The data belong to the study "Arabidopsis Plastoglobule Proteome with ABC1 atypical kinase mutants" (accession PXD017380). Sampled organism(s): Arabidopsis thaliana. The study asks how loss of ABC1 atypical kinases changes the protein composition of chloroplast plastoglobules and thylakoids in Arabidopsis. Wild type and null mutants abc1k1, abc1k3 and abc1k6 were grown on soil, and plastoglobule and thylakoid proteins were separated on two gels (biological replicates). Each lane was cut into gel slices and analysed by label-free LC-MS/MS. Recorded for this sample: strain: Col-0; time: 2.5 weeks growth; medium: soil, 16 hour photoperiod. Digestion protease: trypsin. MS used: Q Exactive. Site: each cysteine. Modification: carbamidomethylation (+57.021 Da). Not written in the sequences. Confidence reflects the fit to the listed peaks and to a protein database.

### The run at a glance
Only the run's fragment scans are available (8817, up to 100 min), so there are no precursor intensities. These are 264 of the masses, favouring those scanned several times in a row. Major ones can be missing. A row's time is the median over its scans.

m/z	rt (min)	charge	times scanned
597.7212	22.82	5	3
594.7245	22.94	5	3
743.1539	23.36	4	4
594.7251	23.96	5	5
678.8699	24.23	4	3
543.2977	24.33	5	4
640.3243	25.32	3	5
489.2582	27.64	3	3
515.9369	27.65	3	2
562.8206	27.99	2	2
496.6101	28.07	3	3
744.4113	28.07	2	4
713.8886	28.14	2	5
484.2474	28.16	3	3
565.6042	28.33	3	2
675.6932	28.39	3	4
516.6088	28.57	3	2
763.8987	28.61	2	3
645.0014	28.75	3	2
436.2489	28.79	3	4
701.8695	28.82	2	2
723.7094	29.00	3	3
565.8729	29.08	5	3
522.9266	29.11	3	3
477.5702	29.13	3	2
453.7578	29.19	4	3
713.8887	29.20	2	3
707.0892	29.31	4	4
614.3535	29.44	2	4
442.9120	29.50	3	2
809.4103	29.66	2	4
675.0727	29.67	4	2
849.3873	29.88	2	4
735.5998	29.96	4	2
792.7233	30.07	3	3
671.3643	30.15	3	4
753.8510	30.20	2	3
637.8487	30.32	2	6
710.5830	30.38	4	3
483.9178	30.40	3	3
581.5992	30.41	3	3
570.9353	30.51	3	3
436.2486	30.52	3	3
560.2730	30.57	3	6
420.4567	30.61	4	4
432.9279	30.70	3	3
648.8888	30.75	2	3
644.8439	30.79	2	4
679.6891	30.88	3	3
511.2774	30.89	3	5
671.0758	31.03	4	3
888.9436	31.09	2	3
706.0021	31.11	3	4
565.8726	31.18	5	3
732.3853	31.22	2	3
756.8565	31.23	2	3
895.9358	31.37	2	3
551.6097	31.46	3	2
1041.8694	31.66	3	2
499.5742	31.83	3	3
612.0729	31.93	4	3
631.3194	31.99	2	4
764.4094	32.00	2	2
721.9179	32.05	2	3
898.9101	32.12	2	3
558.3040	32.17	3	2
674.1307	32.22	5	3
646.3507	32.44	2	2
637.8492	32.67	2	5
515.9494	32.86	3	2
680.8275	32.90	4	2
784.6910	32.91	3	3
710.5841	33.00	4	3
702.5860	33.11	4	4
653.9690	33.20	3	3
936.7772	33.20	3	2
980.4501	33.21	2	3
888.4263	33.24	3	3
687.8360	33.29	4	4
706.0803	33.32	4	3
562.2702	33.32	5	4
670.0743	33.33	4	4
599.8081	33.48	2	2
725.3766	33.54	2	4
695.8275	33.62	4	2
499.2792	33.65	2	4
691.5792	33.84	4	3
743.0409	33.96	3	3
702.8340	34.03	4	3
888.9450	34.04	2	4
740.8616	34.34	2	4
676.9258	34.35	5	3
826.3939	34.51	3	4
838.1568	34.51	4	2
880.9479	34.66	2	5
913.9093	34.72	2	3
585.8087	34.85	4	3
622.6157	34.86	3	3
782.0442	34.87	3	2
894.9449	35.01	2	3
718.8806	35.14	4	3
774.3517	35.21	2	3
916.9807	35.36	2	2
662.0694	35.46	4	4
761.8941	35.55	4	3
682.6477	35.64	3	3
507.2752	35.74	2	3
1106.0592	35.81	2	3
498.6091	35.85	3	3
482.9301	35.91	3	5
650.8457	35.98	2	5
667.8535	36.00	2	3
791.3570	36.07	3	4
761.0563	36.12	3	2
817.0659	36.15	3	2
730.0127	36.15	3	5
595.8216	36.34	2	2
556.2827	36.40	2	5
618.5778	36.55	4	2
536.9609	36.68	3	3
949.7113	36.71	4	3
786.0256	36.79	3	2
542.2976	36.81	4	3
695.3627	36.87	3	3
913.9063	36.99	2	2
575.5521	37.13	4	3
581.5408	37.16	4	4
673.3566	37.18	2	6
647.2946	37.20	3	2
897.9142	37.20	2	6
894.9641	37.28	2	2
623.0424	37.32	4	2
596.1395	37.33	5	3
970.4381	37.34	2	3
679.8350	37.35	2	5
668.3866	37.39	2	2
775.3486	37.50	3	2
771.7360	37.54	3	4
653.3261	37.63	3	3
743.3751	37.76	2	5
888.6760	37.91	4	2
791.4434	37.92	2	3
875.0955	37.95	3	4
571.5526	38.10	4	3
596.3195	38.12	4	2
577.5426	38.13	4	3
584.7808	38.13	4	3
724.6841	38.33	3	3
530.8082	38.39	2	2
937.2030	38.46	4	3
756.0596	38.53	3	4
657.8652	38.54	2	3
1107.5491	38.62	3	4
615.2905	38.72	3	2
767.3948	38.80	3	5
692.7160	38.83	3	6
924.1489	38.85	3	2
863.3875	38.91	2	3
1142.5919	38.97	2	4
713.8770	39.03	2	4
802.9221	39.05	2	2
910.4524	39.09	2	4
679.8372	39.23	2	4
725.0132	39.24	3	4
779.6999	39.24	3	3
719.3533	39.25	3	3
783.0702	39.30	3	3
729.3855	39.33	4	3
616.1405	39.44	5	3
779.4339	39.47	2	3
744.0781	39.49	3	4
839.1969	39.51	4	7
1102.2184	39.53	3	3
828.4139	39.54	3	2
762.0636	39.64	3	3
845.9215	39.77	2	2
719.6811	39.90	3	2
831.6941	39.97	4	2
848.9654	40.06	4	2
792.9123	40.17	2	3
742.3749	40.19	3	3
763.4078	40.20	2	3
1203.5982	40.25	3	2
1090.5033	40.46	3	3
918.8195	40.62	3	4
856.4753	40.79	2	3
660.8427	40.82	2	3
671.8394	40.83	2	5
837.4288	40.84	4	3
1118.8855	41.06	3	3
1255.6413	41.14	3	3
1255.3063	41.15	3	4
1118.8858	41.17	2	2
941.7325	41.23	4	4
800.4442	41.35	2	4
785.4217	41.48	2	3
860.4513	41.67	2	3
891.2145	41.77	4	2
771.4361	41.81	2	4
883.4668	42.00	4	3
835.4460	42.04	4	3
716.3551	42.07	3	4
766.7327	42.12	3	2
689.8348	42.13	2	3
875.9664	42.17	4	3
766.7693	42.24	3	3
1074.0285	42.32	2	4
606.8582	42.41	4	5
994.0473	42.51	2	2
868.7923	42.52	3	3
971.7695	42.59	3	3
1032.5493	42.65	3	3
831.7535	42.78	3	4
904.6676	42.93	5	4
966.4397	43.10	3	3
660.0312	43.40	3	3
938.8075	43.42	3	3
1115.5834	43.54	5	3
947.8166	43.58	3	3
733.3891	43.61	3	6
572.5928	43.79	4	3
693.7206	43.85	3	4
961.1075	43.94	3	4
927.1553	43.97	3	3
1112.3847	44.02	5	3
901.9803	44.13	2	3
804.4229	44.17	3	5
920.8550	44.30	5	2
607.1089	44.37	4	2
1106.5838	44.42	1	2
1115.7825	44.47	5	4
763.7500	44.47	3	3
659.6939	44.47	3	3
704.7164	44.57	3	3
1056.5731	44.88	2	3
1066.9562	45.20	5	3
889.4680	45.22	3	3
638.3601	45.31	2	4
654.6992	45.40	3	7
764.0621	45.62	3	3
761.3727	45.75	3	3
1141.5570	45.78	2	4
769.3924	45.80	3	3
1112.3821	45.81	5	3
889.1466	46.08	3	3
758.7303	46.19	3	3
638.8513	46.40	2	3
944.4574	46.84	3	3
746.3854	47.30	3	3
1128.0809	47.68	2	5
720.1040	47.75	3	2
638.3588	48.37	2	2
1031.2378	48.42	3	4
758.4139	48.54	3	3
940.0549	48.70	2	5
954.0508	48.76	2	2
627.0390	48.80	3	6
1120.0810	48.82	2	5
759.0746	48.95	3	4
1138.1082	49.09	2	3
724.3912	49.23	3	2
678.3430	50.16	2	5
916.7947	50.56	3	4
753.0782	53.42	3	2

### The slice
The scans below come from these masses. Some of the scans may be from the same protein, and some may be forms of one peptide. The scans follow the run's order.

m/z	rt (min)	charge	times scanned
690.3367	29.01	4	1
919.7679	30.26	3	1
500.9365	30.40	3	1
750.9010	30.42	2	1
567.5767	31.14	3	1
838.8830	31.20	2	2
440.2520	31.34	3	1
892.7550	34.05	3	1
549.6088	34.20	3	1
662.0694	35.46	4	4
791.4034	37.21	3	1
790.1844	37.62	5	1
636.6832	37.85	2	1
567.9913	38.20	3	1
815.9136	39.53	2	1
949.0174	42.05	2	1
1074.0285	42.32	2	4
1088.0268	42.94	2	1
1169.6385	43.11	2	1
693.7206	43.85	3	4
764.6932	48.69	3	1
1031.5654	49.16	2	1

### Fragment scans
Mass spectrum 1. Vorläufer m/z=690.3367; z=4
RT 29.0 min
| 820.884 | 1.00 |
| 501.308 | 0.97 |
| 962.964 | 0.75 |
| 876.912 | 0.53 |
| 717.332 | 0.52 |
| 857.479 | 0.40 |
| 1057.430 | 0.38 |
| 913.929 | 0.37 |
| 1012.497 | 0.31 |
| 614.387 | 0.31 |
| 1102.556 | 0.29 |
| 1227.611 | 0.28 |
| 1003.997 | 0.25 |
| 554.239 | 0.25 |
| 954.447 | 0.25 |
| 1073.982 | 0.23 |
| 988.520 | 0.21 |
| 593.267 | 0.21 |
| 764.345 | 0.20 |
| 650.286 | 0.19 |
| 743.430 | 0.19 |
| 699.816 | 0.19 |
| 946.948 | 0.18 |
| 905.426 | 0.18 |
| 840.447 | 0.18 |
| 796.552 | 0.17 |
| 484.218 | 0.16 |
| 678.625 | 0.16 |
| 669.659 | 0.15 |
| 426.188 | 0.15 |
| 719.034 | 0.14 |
Ions assigned: 501.31 (y4) | 614.39 (y5) | 743.43 (y6) | 857.48 (y7) | 988.52 (y8) | 1102.56 (y9) | 962.96 (y16++) | 1012.50 (y17++) | 840.45 (y7-NH3) | 954.45 (y16-NH3++)
Ranking:
1. QSLDGAYVVNNHETQNMNELPEKK (0.90)

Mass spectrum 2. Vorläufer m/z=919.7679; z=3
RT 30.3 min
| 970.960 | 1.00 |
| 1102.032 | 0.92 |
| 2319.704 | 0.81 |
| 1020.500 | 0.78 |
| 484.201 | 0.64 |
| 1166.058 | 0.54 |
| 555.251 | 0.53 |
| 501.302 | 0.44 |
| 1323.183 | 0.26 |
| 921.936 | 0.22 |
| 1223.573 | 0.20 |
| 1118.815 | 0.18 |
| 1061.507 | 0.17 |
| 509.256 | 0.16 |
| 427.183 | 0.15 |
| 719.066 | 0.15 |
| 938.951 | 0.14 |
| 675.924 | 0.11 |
Ions assigned: 501.30 (y4) | 970.96 (y16++) | 1020.50 (y17++) | 1102.03 (y18++) | 1166.06 (y20++) | 1223.57 (y21++) | 427.18 (b4) | 484.20 (b5) | 555.25 (b6)
Ranking:
1. [-17.0265]-QSLDGAYVVNNHETQNM[+15.9949]NELPEKK (0.90)

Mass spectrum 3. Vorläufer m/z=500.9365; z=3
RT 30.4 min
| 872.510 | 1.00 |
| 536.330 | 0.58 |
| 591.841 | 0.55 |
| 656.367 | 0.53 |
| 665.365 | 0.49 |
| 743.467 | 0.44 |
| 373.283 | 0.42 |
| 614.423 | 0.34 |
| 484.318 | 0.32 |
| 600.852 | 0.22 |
Ions assigned: 373.28 (y3) | 614.42 (y5) | 743.47 (y6) | 872.51 (y7) | 536.33 (y9++) | 600.85 (y10++) | 665.37 (y11++) | 484.32 (y4-NH3) | 591.84 (y10-H2O++) | 656.37 (y11-H2O++)
Ranking:
1. GNEEAKEELQLLK (0.99)

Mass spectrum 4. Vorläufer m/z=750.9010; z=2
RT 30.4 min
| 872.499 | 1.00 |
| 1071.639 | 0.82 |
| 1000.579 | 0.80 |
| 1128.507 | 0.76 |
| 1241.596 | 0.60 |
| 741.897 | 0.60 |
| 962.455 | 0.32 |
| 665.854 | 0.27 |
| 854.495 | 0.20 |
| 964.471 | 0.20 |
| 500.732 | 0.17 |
Ions assigned: 872.50 (y7) | 1071.64 (y9) | 500.73 (b9++) | 1128.51 (b10) | 1241.60 (b11) | 854.50 (y7-H2O) | 741.90 (prec-H2O++)
Ranking:
1. GNEEAKEELQLLK (0.90)

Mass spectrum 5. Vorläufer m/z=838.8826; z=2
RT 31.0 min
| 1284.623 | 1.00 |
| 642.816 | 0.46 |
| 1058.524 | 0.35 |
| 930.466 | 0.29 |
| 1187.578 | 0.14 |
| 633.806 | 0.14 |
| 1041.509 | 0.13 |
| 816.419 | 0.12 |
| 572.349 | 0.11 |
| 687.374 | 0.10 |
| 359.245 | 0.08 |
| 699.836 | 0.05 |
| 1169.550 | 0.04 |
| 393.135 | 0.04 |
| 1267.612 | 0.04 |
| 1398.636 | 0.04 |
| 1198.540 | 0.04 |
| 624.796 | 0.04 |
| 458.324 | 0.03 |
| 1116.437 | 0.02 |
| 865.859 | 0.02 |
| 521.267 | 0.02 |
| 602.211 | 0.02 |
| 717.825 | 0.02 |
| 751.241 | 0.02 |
Ions assigned: 359.25 (y3) | 572.35 (y5) | 687.37 (y6) | 816.42 (y7) | 930.47 (y8) | 1058.52 (y9) | 1187.58 (y10) | 1284.62 (y11) | 642.82 (y11++) | 1398.64 (y12) | 699.84 (y12++) | 393.14 (b3) | 1041.51 (y9-NH3) | 1169.55 (y10-H2O) | 1267.61 (y11-NH3) | 633.81 (y11-H2O++) | 602.21 (b5-NH3)
Ranking:
1. DYNPEQNEDNVLAR (0.99)

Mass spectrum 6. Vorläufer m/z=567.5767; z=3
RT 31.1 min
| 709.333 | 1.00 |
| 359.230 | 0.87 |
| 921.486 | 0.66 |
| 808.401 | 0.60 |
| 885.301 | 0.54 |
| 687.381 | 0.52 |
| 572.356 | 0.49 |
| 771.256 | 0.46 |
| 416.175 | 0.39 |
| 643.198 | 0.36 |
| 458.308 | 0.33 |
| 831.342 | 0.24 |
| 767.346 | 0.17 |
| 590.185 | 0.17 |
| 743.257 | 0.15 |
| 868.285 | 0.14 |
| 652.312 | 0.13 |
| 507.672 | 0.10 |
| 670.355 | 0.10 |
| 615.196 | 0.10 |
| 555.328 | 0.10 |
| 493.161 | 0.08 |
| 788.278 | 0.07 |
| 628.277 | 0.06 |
Ions assigned: 458.31 (y4) | 572.36 (y5) | 687.38 (y6) | 643.20 (b5) | 771.26 (b6) | 885.30 (b7) | 555.33 (y5-NH3) | 670.36 (y6-NH3) | 743.26 (a6)
Ranking:
1. DYNPEQNEDNVLAR and an aluminium ion in place of three protons (+23.958 Da), position not fixed by the fragments (0.40)

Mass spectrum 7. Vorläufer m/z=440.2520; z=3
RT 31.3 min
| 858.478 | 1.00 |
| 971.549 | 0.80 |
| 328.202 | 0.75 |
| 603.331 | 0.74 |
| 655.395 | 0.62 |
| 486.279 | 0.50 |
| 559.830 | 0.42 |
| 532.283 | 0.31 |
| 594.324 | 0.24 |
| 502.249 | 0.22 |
Ions assigned: 502.25 (y4) | 971.55 (y8) | 486.28 (y8++) | 603.33 (y10++) | 594.32 (y10-H2O++)
Ranking:
1. LSFLTVRPEEK (0.90)

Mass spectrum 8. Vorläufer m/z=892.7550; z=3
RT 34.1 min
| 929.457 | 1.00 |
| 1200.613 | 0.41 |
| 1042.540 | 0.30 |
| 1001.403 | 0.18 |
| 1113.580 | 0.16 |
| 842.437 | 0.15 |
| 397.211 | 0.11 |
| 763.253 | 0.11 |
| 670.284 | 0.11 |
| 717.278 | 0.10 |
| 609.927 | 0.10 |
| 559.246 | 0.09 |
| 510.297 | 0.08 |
Ions assigned: 397.21 (y3) | 510.30 (y4) | 842.44 (y8) | 929.46 (y9) | 1042.54 (y10) | 1113.58 (y11) | 1200.61 (y12) | 559.25 (b5) | 1001.40 (b9-H2O)
Ranking:
1. TEEAQETETLDQTSALSTSGSISYK (0.90)

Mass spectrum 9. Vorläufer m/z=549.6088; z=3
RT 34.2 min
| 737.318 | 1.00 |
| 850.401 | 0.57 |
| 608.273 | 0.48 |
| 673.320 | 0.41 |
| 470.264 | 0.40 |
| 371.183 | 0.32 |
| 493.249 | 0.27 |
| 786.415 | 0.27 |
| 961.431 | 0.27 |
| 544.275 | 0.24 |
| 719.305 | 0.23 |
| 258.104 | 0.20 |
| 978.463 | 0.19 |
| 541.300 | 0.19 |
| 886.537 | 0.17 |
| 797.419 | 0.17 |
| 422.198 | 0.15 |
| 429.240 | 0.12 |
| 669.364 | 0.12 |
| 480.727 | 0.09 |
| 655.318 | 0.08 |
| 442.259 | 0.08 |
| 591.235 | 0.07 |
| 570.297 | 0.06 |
Ions assigned: 493.25 (y4) | 608.27 (y5) | 737.32 (y6) | 850.40 (y7) | 978.46 (y8) | 470.26 (b5) | 541.30 (b6) | 669.36 (b7) | 797.42 (b8) | 544.28 (y5-CH4SO) | 673.32 (y6-CH4SO) | 719.31 (y6-H2O) | 961.43 (y8-NH3) | 480.73 (y8-H2O++)
Ranking:
1. VADALAQQLEDAM[+15.9949]QK (0.99)

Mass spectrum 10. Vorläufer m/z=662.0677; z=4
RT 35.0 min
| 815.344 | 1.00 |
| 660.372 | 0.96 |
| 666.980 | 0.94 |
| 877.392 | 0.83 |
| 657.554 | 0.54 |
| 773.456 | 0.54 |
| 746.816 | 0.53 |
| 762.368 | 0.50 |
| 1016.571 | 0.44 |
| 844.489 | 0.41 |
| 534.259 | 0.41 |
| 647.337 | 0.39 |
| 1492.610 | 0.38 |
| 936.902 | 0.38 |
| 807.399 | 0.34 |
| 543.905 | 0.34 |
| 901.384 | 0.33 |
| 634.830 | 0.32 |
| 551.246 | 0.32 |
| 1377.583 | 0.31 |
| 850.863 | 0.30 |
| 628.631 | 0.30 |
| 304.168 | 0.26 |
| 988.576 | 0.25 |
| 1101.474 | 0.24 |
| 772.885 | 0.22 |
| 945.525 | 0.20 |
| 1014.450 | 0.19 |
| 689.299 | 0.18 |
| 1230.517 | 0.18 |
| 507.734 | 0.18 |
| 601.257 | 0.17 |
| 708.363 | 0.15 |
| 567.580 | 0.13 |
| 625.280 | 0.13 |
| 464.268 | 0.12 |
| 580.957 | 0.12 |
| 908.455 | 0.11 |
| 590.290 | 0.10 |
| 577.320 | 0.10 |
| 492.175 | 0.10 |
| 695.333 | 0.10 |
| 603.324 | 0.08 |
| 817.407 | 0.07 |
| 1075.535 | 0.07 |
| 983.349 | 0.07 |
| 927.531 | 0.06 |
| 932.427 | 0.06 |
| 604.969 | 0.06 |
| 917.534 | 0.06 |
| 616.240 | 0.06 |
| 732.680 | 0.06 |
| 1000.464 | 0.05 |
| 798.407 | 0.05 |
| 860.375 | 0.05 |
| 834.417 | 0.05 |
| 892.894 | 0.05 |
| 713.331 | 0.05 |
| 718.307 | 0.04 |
Ions assigned: 534.26 (y4) | 647.34 (y5) | 762.37 (y6) | 877.39 (y7) | 1014.45 (y8) | 507.73 (y8++) | 1101.47 (y9) | 551.25 (y9++) | 1230.52 (y10) | 1377.58 (y11) | 689.30 (y11++) | 1492.61 (y12) | 746.82 (y12++) | 815.34 (y13++) | 543.91 (y13+++) | 850.86 (y14++) | 567.58 (y14+++) | 901.38 (y15++) | 601.26 (y15+++) | 936.90 (y16++) | 660.37 (b5) | 773.46 (b6) | 844.49 (b7) | 945.53 (b8) | 1016.57 (b9) | 577.32 (b10++) | 634.83 (b11++) | 708.36 (b12++) | 772.89 (b13++) | 590.29 (b15+++) | 628.63 (b16+++) | 666.98 (b17+++) | 860.38 (y7-NH3) | 927.53 (b8-H2O) | 464.27 (b8-H2O++) | 807.40 (b14-H2O++) | 917.53 (a8) | 988.58 (a9) | 657.55 (prec-H2O++++)
Ranking:
1. RIWFGIATAHDFESHDDITEER (0.99)

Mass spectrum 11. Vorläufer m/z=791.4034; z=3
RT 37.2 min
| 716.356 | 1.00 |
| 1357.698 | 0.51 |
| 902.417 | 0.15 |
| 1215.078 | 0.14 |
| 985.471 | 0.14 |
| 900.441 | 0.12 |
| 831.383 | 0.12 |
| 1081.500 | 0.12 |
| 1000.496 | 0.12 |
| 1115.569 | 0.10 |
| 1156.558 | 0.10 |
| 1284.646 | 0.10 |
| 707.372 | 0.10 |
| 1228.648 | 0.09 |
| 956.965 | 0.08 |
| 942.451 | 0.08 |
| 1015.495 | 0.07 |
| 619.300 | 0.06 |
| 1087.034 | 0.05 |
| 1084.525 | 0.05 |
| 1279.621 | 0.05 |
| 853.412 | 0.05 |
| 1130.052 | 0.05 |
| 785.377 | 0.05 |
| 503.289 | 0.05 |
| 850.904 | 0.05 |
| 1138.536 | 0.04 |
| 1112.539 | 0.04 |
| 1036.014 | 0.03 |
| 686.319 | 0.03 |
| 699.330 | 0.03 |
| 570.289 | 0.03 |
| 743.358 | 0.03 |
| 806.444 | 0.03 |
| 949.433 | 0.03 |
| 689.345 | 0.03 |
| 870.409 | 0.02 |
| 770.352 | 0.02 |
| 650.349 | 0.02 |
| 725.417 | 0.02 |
Ions assigned: 619.30 (y5) | 716.36 (y6) | 831.38 (y7) | 902.42 (y8) | 1015.50 (y9) | 850.90 (y15++) | 900.44 (y16++) | 956.97 (y17++) | 1000.50 (y18++) | 1036.01 (y19++) | 1130.05 (y21++) | 1115.57 (b11) | 1228.65 (b12) | 1357.70 (b13) | 699.33 (y6-NH3)
Ranking:
1. LSTASLVGRDDLEIADPGSNWR (0.99)

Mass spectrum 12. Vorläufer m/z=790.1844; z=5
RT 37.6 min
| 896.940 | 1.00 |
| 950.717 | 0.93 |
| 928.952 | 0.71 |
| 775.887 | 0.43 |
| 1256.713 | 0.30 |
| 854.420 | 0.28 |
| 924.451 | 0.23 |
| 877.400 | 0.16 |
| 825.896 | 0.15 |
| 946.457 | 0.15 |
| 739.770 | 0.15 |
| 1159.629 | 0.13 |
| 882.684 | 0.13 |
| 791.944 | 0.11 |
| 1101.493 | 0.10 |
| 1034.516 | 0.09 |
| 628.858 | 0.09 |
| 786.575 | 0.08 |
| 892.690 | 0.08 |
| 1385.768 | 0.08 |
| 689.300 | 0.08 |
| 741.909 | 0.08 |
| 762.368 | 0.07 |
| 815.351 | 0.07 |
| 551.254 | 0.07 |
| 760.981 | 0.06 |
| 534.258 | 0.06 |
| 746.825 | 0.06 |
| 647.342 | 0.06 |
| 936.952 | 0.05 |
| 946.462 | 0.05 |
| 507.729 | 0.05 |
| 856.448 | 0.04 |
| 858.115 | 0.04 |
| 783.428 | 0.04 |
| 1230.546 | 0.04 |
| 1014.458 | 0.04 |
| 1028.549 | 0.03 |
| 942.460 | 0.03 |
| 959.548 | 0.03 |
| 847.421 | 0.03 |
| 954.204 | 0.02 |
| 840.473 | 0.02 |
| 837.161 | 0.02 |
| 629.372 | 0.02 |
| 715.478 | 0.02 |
Relative to scan 10, this peptide measures about 1301.64 Da heavier. Recurring here: scan 10's y7, y8, y8++, y9, y9++, y11++, y12++ and y13++.
Ions assigned: 534.26 (y4) | 647.34 (y5) | 762.37 (y6) | 877.40 (y7) | 1014.46 (y8) | 507.73 (y8++) | 1101.49 (y9) | 551.25 (y9++) | 1230.55 (y10) | 689.30 (y11++) | 746.83 (y12++) | 815.35 (y13++) | 1159.63 (b21++) | 786.58 (prec-H2O^5)
Ranking:
1. FSQGLAQDPTTRRIWFGIATAHDFESHDDITEER (0.90)

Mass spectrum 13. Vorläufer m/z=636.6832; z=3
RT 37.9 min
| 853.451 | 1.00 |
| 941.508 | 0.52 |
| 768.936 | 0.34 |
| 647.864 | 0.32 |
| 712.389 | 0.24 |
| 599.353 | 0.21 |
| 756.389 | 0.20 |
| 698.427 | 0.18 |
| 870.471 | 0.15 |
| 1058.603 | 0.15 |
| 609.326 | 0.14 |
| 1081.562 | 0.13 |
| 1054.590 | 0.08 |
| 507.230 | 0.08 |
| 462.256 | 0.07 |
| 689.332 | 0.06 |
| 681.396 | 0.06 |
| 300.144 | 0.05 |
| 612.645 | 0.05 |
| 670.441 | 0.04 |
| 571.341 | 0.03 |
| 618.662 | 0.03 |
Ions assigned: 462.26 (y4) | 609.33 (y5) | 756.39 (y6) | 853.45 (y7) | 1081.56 (y9) | 599.35 (b6) | 698.43 (b7) | 941.51 (b9) | 1054.59 (b10) | 681.40 (b7-NH3)
Ranking:
1. KLGTAQVQDLPFFDTVK with an M+1 precursor (0.90)

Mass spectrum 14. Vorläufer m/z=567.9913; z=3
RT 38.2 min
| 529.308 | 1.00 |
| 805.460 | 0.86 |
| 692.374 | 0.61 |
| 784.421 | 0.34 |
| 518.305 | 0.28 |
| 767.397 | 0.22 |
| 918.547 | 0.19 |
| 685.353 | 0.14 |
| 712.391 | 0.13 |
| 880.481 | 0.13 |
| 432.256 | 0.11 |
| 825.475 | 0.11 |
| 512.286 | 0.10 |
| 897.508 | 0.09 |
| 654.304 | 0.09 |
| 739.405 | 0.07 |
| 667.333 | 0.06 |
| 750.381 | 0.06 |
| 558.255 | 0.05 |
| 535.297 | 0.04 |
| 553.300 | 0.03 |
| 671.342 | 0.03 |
Ions assigned: 432.26 (y4) | 529.31 (y5) | 692.37 (y6) | 805.46 (y7) | 918.55 (y8) | 685.35 (b6) | 784.42 (b7) | 897.51 (b8) | 512.29 (y5-NH3) | 553.30 (b5-H2O) | 767.40 (b7-NH3) | 880.48 (b8-NH3)
Ranking:
1. LLNTENVILYPVSAR (0.90)

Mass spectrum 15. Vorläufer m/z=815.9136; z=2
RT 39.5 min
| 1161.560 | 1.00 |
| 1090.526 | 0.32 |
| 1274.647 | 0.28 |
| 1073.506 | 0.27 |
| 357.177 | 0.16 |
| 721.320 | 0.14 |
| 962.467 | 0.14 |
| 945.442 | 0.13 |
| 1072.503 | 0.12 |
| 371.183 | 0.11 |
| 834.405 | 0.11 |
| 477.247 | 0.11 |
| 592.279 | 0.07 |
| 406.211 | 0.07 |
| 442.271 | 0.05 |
Relative to scan 9, this peptide measures about 15.99 Da lighter. Moved by the same mass: that scan's y4 to 477.25, y5 to 592.28, y6 to 721.32, y7 to 834.41, y8 to 962.47.
Ions assigned: 406.21 (y3) | 477.25 (y4) | 592.28 (y5) | 721.32 (y6) | 834.41 (y7) | 962.47 (y8) | 1090.53 (y9) | 1161.56 (y10) | 1274.65 (y11) | 357.18 (b4) | 945.44 (y8-NH3) | 1072.50 (y9-H2O) | 1073.51 (y9-NH3)
Ranking:
1. VADALAQQLEDAMQK (0.99)

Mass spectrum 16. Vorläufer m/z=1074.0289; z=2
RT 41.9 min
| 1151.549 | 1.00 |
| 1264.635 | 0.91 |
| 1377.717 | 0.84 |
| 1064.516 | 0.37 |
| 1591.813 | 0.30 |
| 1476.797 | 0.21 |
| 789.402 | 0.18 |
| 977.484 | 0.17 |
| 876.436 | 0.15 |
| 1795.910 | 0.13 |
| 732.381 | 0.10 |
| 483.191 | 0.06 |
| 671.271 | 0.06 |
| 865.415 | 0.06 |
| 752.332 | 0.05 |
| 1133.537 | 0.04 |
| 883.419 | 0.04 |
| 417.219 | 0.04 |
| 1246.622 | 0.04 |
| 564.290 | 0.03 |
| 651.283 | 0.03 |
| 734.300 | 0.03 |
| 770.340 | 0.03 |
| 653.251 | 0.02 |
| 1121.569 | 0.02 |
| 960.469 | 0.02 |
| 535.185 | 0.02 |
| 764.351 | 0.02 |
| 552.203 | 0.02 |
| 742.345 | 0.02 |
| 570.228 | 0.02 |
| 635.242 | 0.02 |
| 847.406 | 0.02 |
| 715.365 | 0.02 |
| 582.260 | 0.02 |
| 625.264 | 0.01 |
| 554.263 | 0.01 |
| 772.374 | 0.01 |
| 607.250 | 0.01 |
Ions assigned: 417.22 (y4) | 564.29 (y5) | 732.38 (y7) | 789.40 (y8) | 876.44 (y9) | 977.48 (y10) | 1064.52 (y11) | 1151.55 (y12) | 1264.64 (y13) | 1377.72 (y14) | 1476.80 (y15) | 1591.81 (y16) | 1795.91 (y18) | 671.27 (b6) | 770.34 (b7) | 883.42 (b8) | 772.37 (y8-NH3) | 1133.54 (y12-H2O) | 1246.62 (y13-H2O) | 752.33 (b7-H2O) | 865.42 (b8-H2O) | 742.35 (a7) | 483.19 (int. YGFD)
Ranking:
1. TSYGFDVLLSSTSGPAFNAGR (0.99)

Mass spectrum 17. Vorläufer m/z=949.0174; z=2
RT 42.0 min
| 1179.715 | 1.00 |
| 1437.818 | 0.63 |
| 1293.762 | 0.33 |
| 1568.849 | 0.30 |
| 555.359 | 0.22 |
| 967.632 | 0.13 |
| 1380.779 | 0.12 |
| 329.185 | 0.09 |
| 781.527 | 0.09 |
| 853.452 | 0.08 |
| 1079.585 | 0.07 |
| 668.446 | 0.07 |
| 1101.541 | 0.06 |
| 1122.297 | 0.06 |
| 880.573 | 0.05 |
Ions assigned: 555.36 (y5) | 668.45 (y6) | 781.53 (y7) | 967.63 (y9) | 1179.72 (y11) | 1293.76 (y12) | 1380.78 (y13) | 1437.82 (y14) | 1568.85 (y15) | 329.19 (b3)
Ranking:
1. NTLMGSNPDSVLLPLVAR (0.99)

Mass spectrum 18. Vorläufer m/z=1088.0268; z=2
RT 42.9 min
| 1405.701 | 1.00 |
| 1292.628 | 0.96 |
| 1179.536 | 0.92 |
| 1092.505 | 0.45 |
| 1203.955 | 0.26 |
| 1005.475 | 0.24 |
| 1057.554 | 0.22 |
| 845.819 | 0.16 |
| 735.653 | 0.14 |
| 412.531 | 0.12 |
Ions assigned: 1005.48 (y10) | 1092.51 (y11) | 1179.54 (y12) | 1292.63 (y13) | 1405.70 (y14)
Ranking:
1. TSYGFDVLLSSTS[+27.9949]GPAFNAGR (0.25)
2. TSYGFDVLLSST[+27.9949]SGPAFNAGR (0.10)
The doubt is over which residue is modified.

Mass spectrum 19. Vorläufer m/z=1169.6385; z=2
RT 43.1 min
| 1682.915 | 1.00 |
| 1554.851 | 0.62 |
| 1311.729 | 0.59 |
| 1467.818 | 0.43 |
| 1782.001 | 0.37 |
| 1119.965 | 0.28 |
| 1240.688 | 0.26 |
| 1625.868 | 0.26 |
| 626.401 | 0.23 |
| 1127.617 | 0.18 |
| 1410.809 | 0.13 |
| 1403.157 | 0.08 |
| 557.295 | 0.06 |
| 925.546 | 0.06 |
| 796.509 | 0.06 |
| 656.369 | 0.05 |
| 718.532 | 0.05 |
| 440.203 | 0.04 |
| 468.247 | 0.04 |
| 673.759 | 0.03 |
Ions assigned: 626.40 (y6) | 796.51 (y8) | 925.55 (y9) | 1127.62 (y11) | 1240.69 (y12) | 1311.73 (y13) | 1410.81 (y14) | 1467.82 (y15) | 1554.85 (y16) | 1625.87 (y17) | 1682.92 (y18) | 1782.00 (y19) | 557.30 (b6) | 656.37 (b7) | 468.25 (b5-H2O)
Ranking:
1. VDIASAVGASGVALSDEGLPAIVAR (0.99)

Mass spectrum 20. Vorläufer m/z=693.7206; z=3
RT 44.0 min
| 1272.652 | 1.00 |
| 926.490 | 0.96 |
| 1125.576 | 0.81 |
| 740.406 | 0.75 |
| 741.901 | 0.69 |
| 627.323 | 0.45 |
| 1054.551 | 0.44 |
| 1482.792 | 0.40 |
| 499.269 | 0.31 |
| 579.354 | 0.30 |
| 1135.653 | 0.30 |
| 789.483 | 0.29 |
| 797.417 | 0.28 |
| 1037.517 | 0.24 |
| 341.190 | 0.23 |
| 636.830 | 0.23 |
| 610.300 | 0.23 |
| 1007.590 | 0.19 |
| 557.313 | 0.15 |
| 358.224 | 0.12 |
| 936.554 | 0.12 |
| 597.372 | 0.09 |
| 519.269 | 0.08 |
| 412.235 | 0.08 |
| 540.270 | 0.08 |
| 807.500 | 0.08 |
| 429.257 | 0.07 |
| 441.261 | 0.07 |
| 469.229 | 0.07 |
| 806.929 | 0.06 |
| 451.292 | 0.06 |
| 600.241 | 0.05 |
Ions assigned: 341.19 (y3) | 412.24 (y4) | 499.27 (y5) | 627.32 (y6) | 740.41 (y7) | 926.49 (y8) | 1054.55 (y9) | 1125.58 (y10) | 1272.65 (y11) | 636.83 (y11++) | 1482.79 (y13) | 741.90 (y13++) | 597.37 (b5) | 807.50 (b7) | 610.30 (y6-NH3) | 1037.52 (y9-NH3) | 519.27 (y9-NH3++) | 797.42 (y14-H2O++) | 451.29 (b4-NH3) | 579.35 (b5-H2O) | 789.48 (b7-H2O) | 936.55 (b8-H2O) | 1007.59 (b9-H2O) | 1135.65 (b10-H2O) | 557.31 (int. PIFAQ)
Ranking:
1. QILIEPIFAQWIQSAHGK (0.99)

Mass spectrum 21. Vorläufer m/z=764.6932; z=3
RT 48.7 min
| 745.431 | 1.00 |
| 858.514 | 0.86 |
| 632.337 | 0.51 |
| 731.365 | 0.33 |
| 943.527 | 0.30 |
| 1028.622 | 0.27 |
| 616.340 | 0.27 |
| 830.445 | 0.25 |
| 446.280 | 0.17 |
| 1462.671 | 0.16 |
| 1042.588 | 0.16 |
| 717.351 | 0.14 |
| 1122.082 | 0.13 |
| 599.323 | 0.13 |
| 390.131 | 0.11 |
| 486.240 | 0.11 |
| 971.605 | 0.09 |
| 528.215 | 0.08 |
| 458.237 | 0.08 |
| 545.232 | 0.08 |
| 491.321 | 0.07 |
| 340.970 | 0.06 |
Ions assigned: no ion series assigned
Ranking: no peptide assigned

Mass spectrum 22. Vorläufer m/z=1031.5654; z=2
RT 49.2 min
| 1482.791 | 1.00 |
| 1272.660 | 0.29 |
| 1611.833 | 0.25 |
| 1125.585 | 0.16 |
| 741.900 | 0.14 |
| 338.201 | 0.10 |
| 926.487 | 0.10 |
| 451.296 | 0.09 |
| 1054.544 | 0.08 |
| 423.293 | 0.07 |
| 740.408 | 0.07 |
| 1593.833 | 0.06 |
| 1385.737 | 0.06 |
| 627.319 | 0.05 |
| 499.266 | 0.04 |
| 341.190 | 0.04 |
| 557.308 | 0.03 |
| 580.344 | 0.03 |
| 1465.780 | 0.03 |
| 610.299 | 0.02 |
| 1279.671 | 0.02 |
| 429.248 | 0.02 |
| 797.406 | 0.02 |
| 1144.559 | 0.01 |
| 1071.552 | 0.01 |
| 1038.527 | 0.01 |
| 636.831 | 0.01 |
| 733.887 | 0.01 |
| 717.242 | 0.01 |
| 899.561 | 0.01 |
Against scan 20, this peptide measures about 17.02 Da lighter. Recurring here: scan 20's y7, y8, y9, y10, y11, y11++, y13 and y13++.
Ions assigned: 341.19 (y3) | 499.27 (y5) | 627.32 (y6) | 740.41 (y7) | 926.49 (y8) | 1054.54 (y9) | 1125.59 (y10) | 1272.66 (y11) | 636.83 (y11++) | 1385.74 (y12) | 1482.79 (y13) | 741.90 (y13++) | 1611.83 (y14) | 451.30 (b4) | 610.30 (y6-NH3) | 1465.78 (y13-NH3) | 1593.83 (y14-H2O) | 429.25 (int. PIFA) | 557.31 (int. PIFAQ)
Ranking:
1. [-17.0265]-QILIEPIFAQWIQSAHGK (0.99)

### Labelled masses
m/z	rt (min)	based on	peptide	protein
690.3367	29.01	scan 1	QSLDGAYVVNNHETQNMNELPEKK	FZL
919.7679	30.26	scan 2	[-17.0265]-QSLDGAYVVNNHETQNM[+15.9949]NELPEKK	FZL
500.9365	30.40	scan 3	GNEEAKEELQLLK	FZL
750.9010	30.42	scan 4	GNEEAKEELQLLK	FZL
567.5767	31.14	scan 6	DYNPEQNEDNVLAR and an aluminium ion in place of three protons (+23.958 Da), position not fixed by the fragments (only a guess)	psaB, if the peptide is right
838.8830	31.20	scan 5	DYNPEQNEDNVLAR	psaB
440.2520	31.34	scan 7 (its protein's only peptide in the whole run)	LSFLTVRPEEK	RH29 (rests on one peptide)
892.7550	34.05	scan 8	TEEAQETETLDQTSALSTSGSISYK	SBE2.1
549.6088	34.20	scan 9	VADALAQQLEDAM[+15.9949]QK	FZL
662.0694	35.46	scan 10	RIWFGIATAHDFESHDDITEER	psaB
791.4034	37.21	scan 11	LSTASLVGRDDLEIADPGSNWR	FZL
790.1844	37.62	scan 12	FSQGLAQDPTTRRIWFGIATAHDFESHDDITEER	psaB
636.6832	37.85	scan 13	KLGTAQVQDLPFFDTVK with an M+1 precursor	-
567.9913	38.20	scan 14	LLNTENVILYPVSAR	FZL
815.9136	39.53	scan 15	VADALAQQLEDAMQK	FZL
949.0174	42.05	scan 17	NTLMGSNPDSVLLPLVAR	FZL
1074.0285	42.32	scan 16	TSYGFDVLLSSTSGPAFNAGR	psaB
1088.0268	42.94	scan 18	TSYGFDVLLSSTS[+27.9949]GPAFNAGR (only a guess)	psaB, if the peptide is right
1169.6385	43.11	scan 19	VDIASAVGASGVALSDEGLPAIVAR	FZL
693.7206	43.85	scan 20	QILIEPIFAQWIQSAHGK	psaB
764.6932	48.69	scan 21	unassigned	-
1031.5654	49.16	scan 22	[-17.0265]-QILIEPIFAQWIQSAHGK	psaB

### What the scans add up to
- Scans 1, 2, 3, 4, 9, 11, 14, 15, 17 and 19: 7 peptides of Probable transmembrane GTPase FZO-like, chloroplastic (FZL, Q1KPV0). These scans cover residues 147-189, 238-250, 273-296, 509-523, 530-551 and 834-848 of its 912 residues.
- Scans 5, 10, 12, 16, 20 and 22: 5 peptides of Photosystem I P700 chlorophyll a apoprotein A2 (psaB, P56767). These scans cover residues 8-41, 397-410 and 452-490 of its 734 residues. Scans 6 and 18 may belong here too.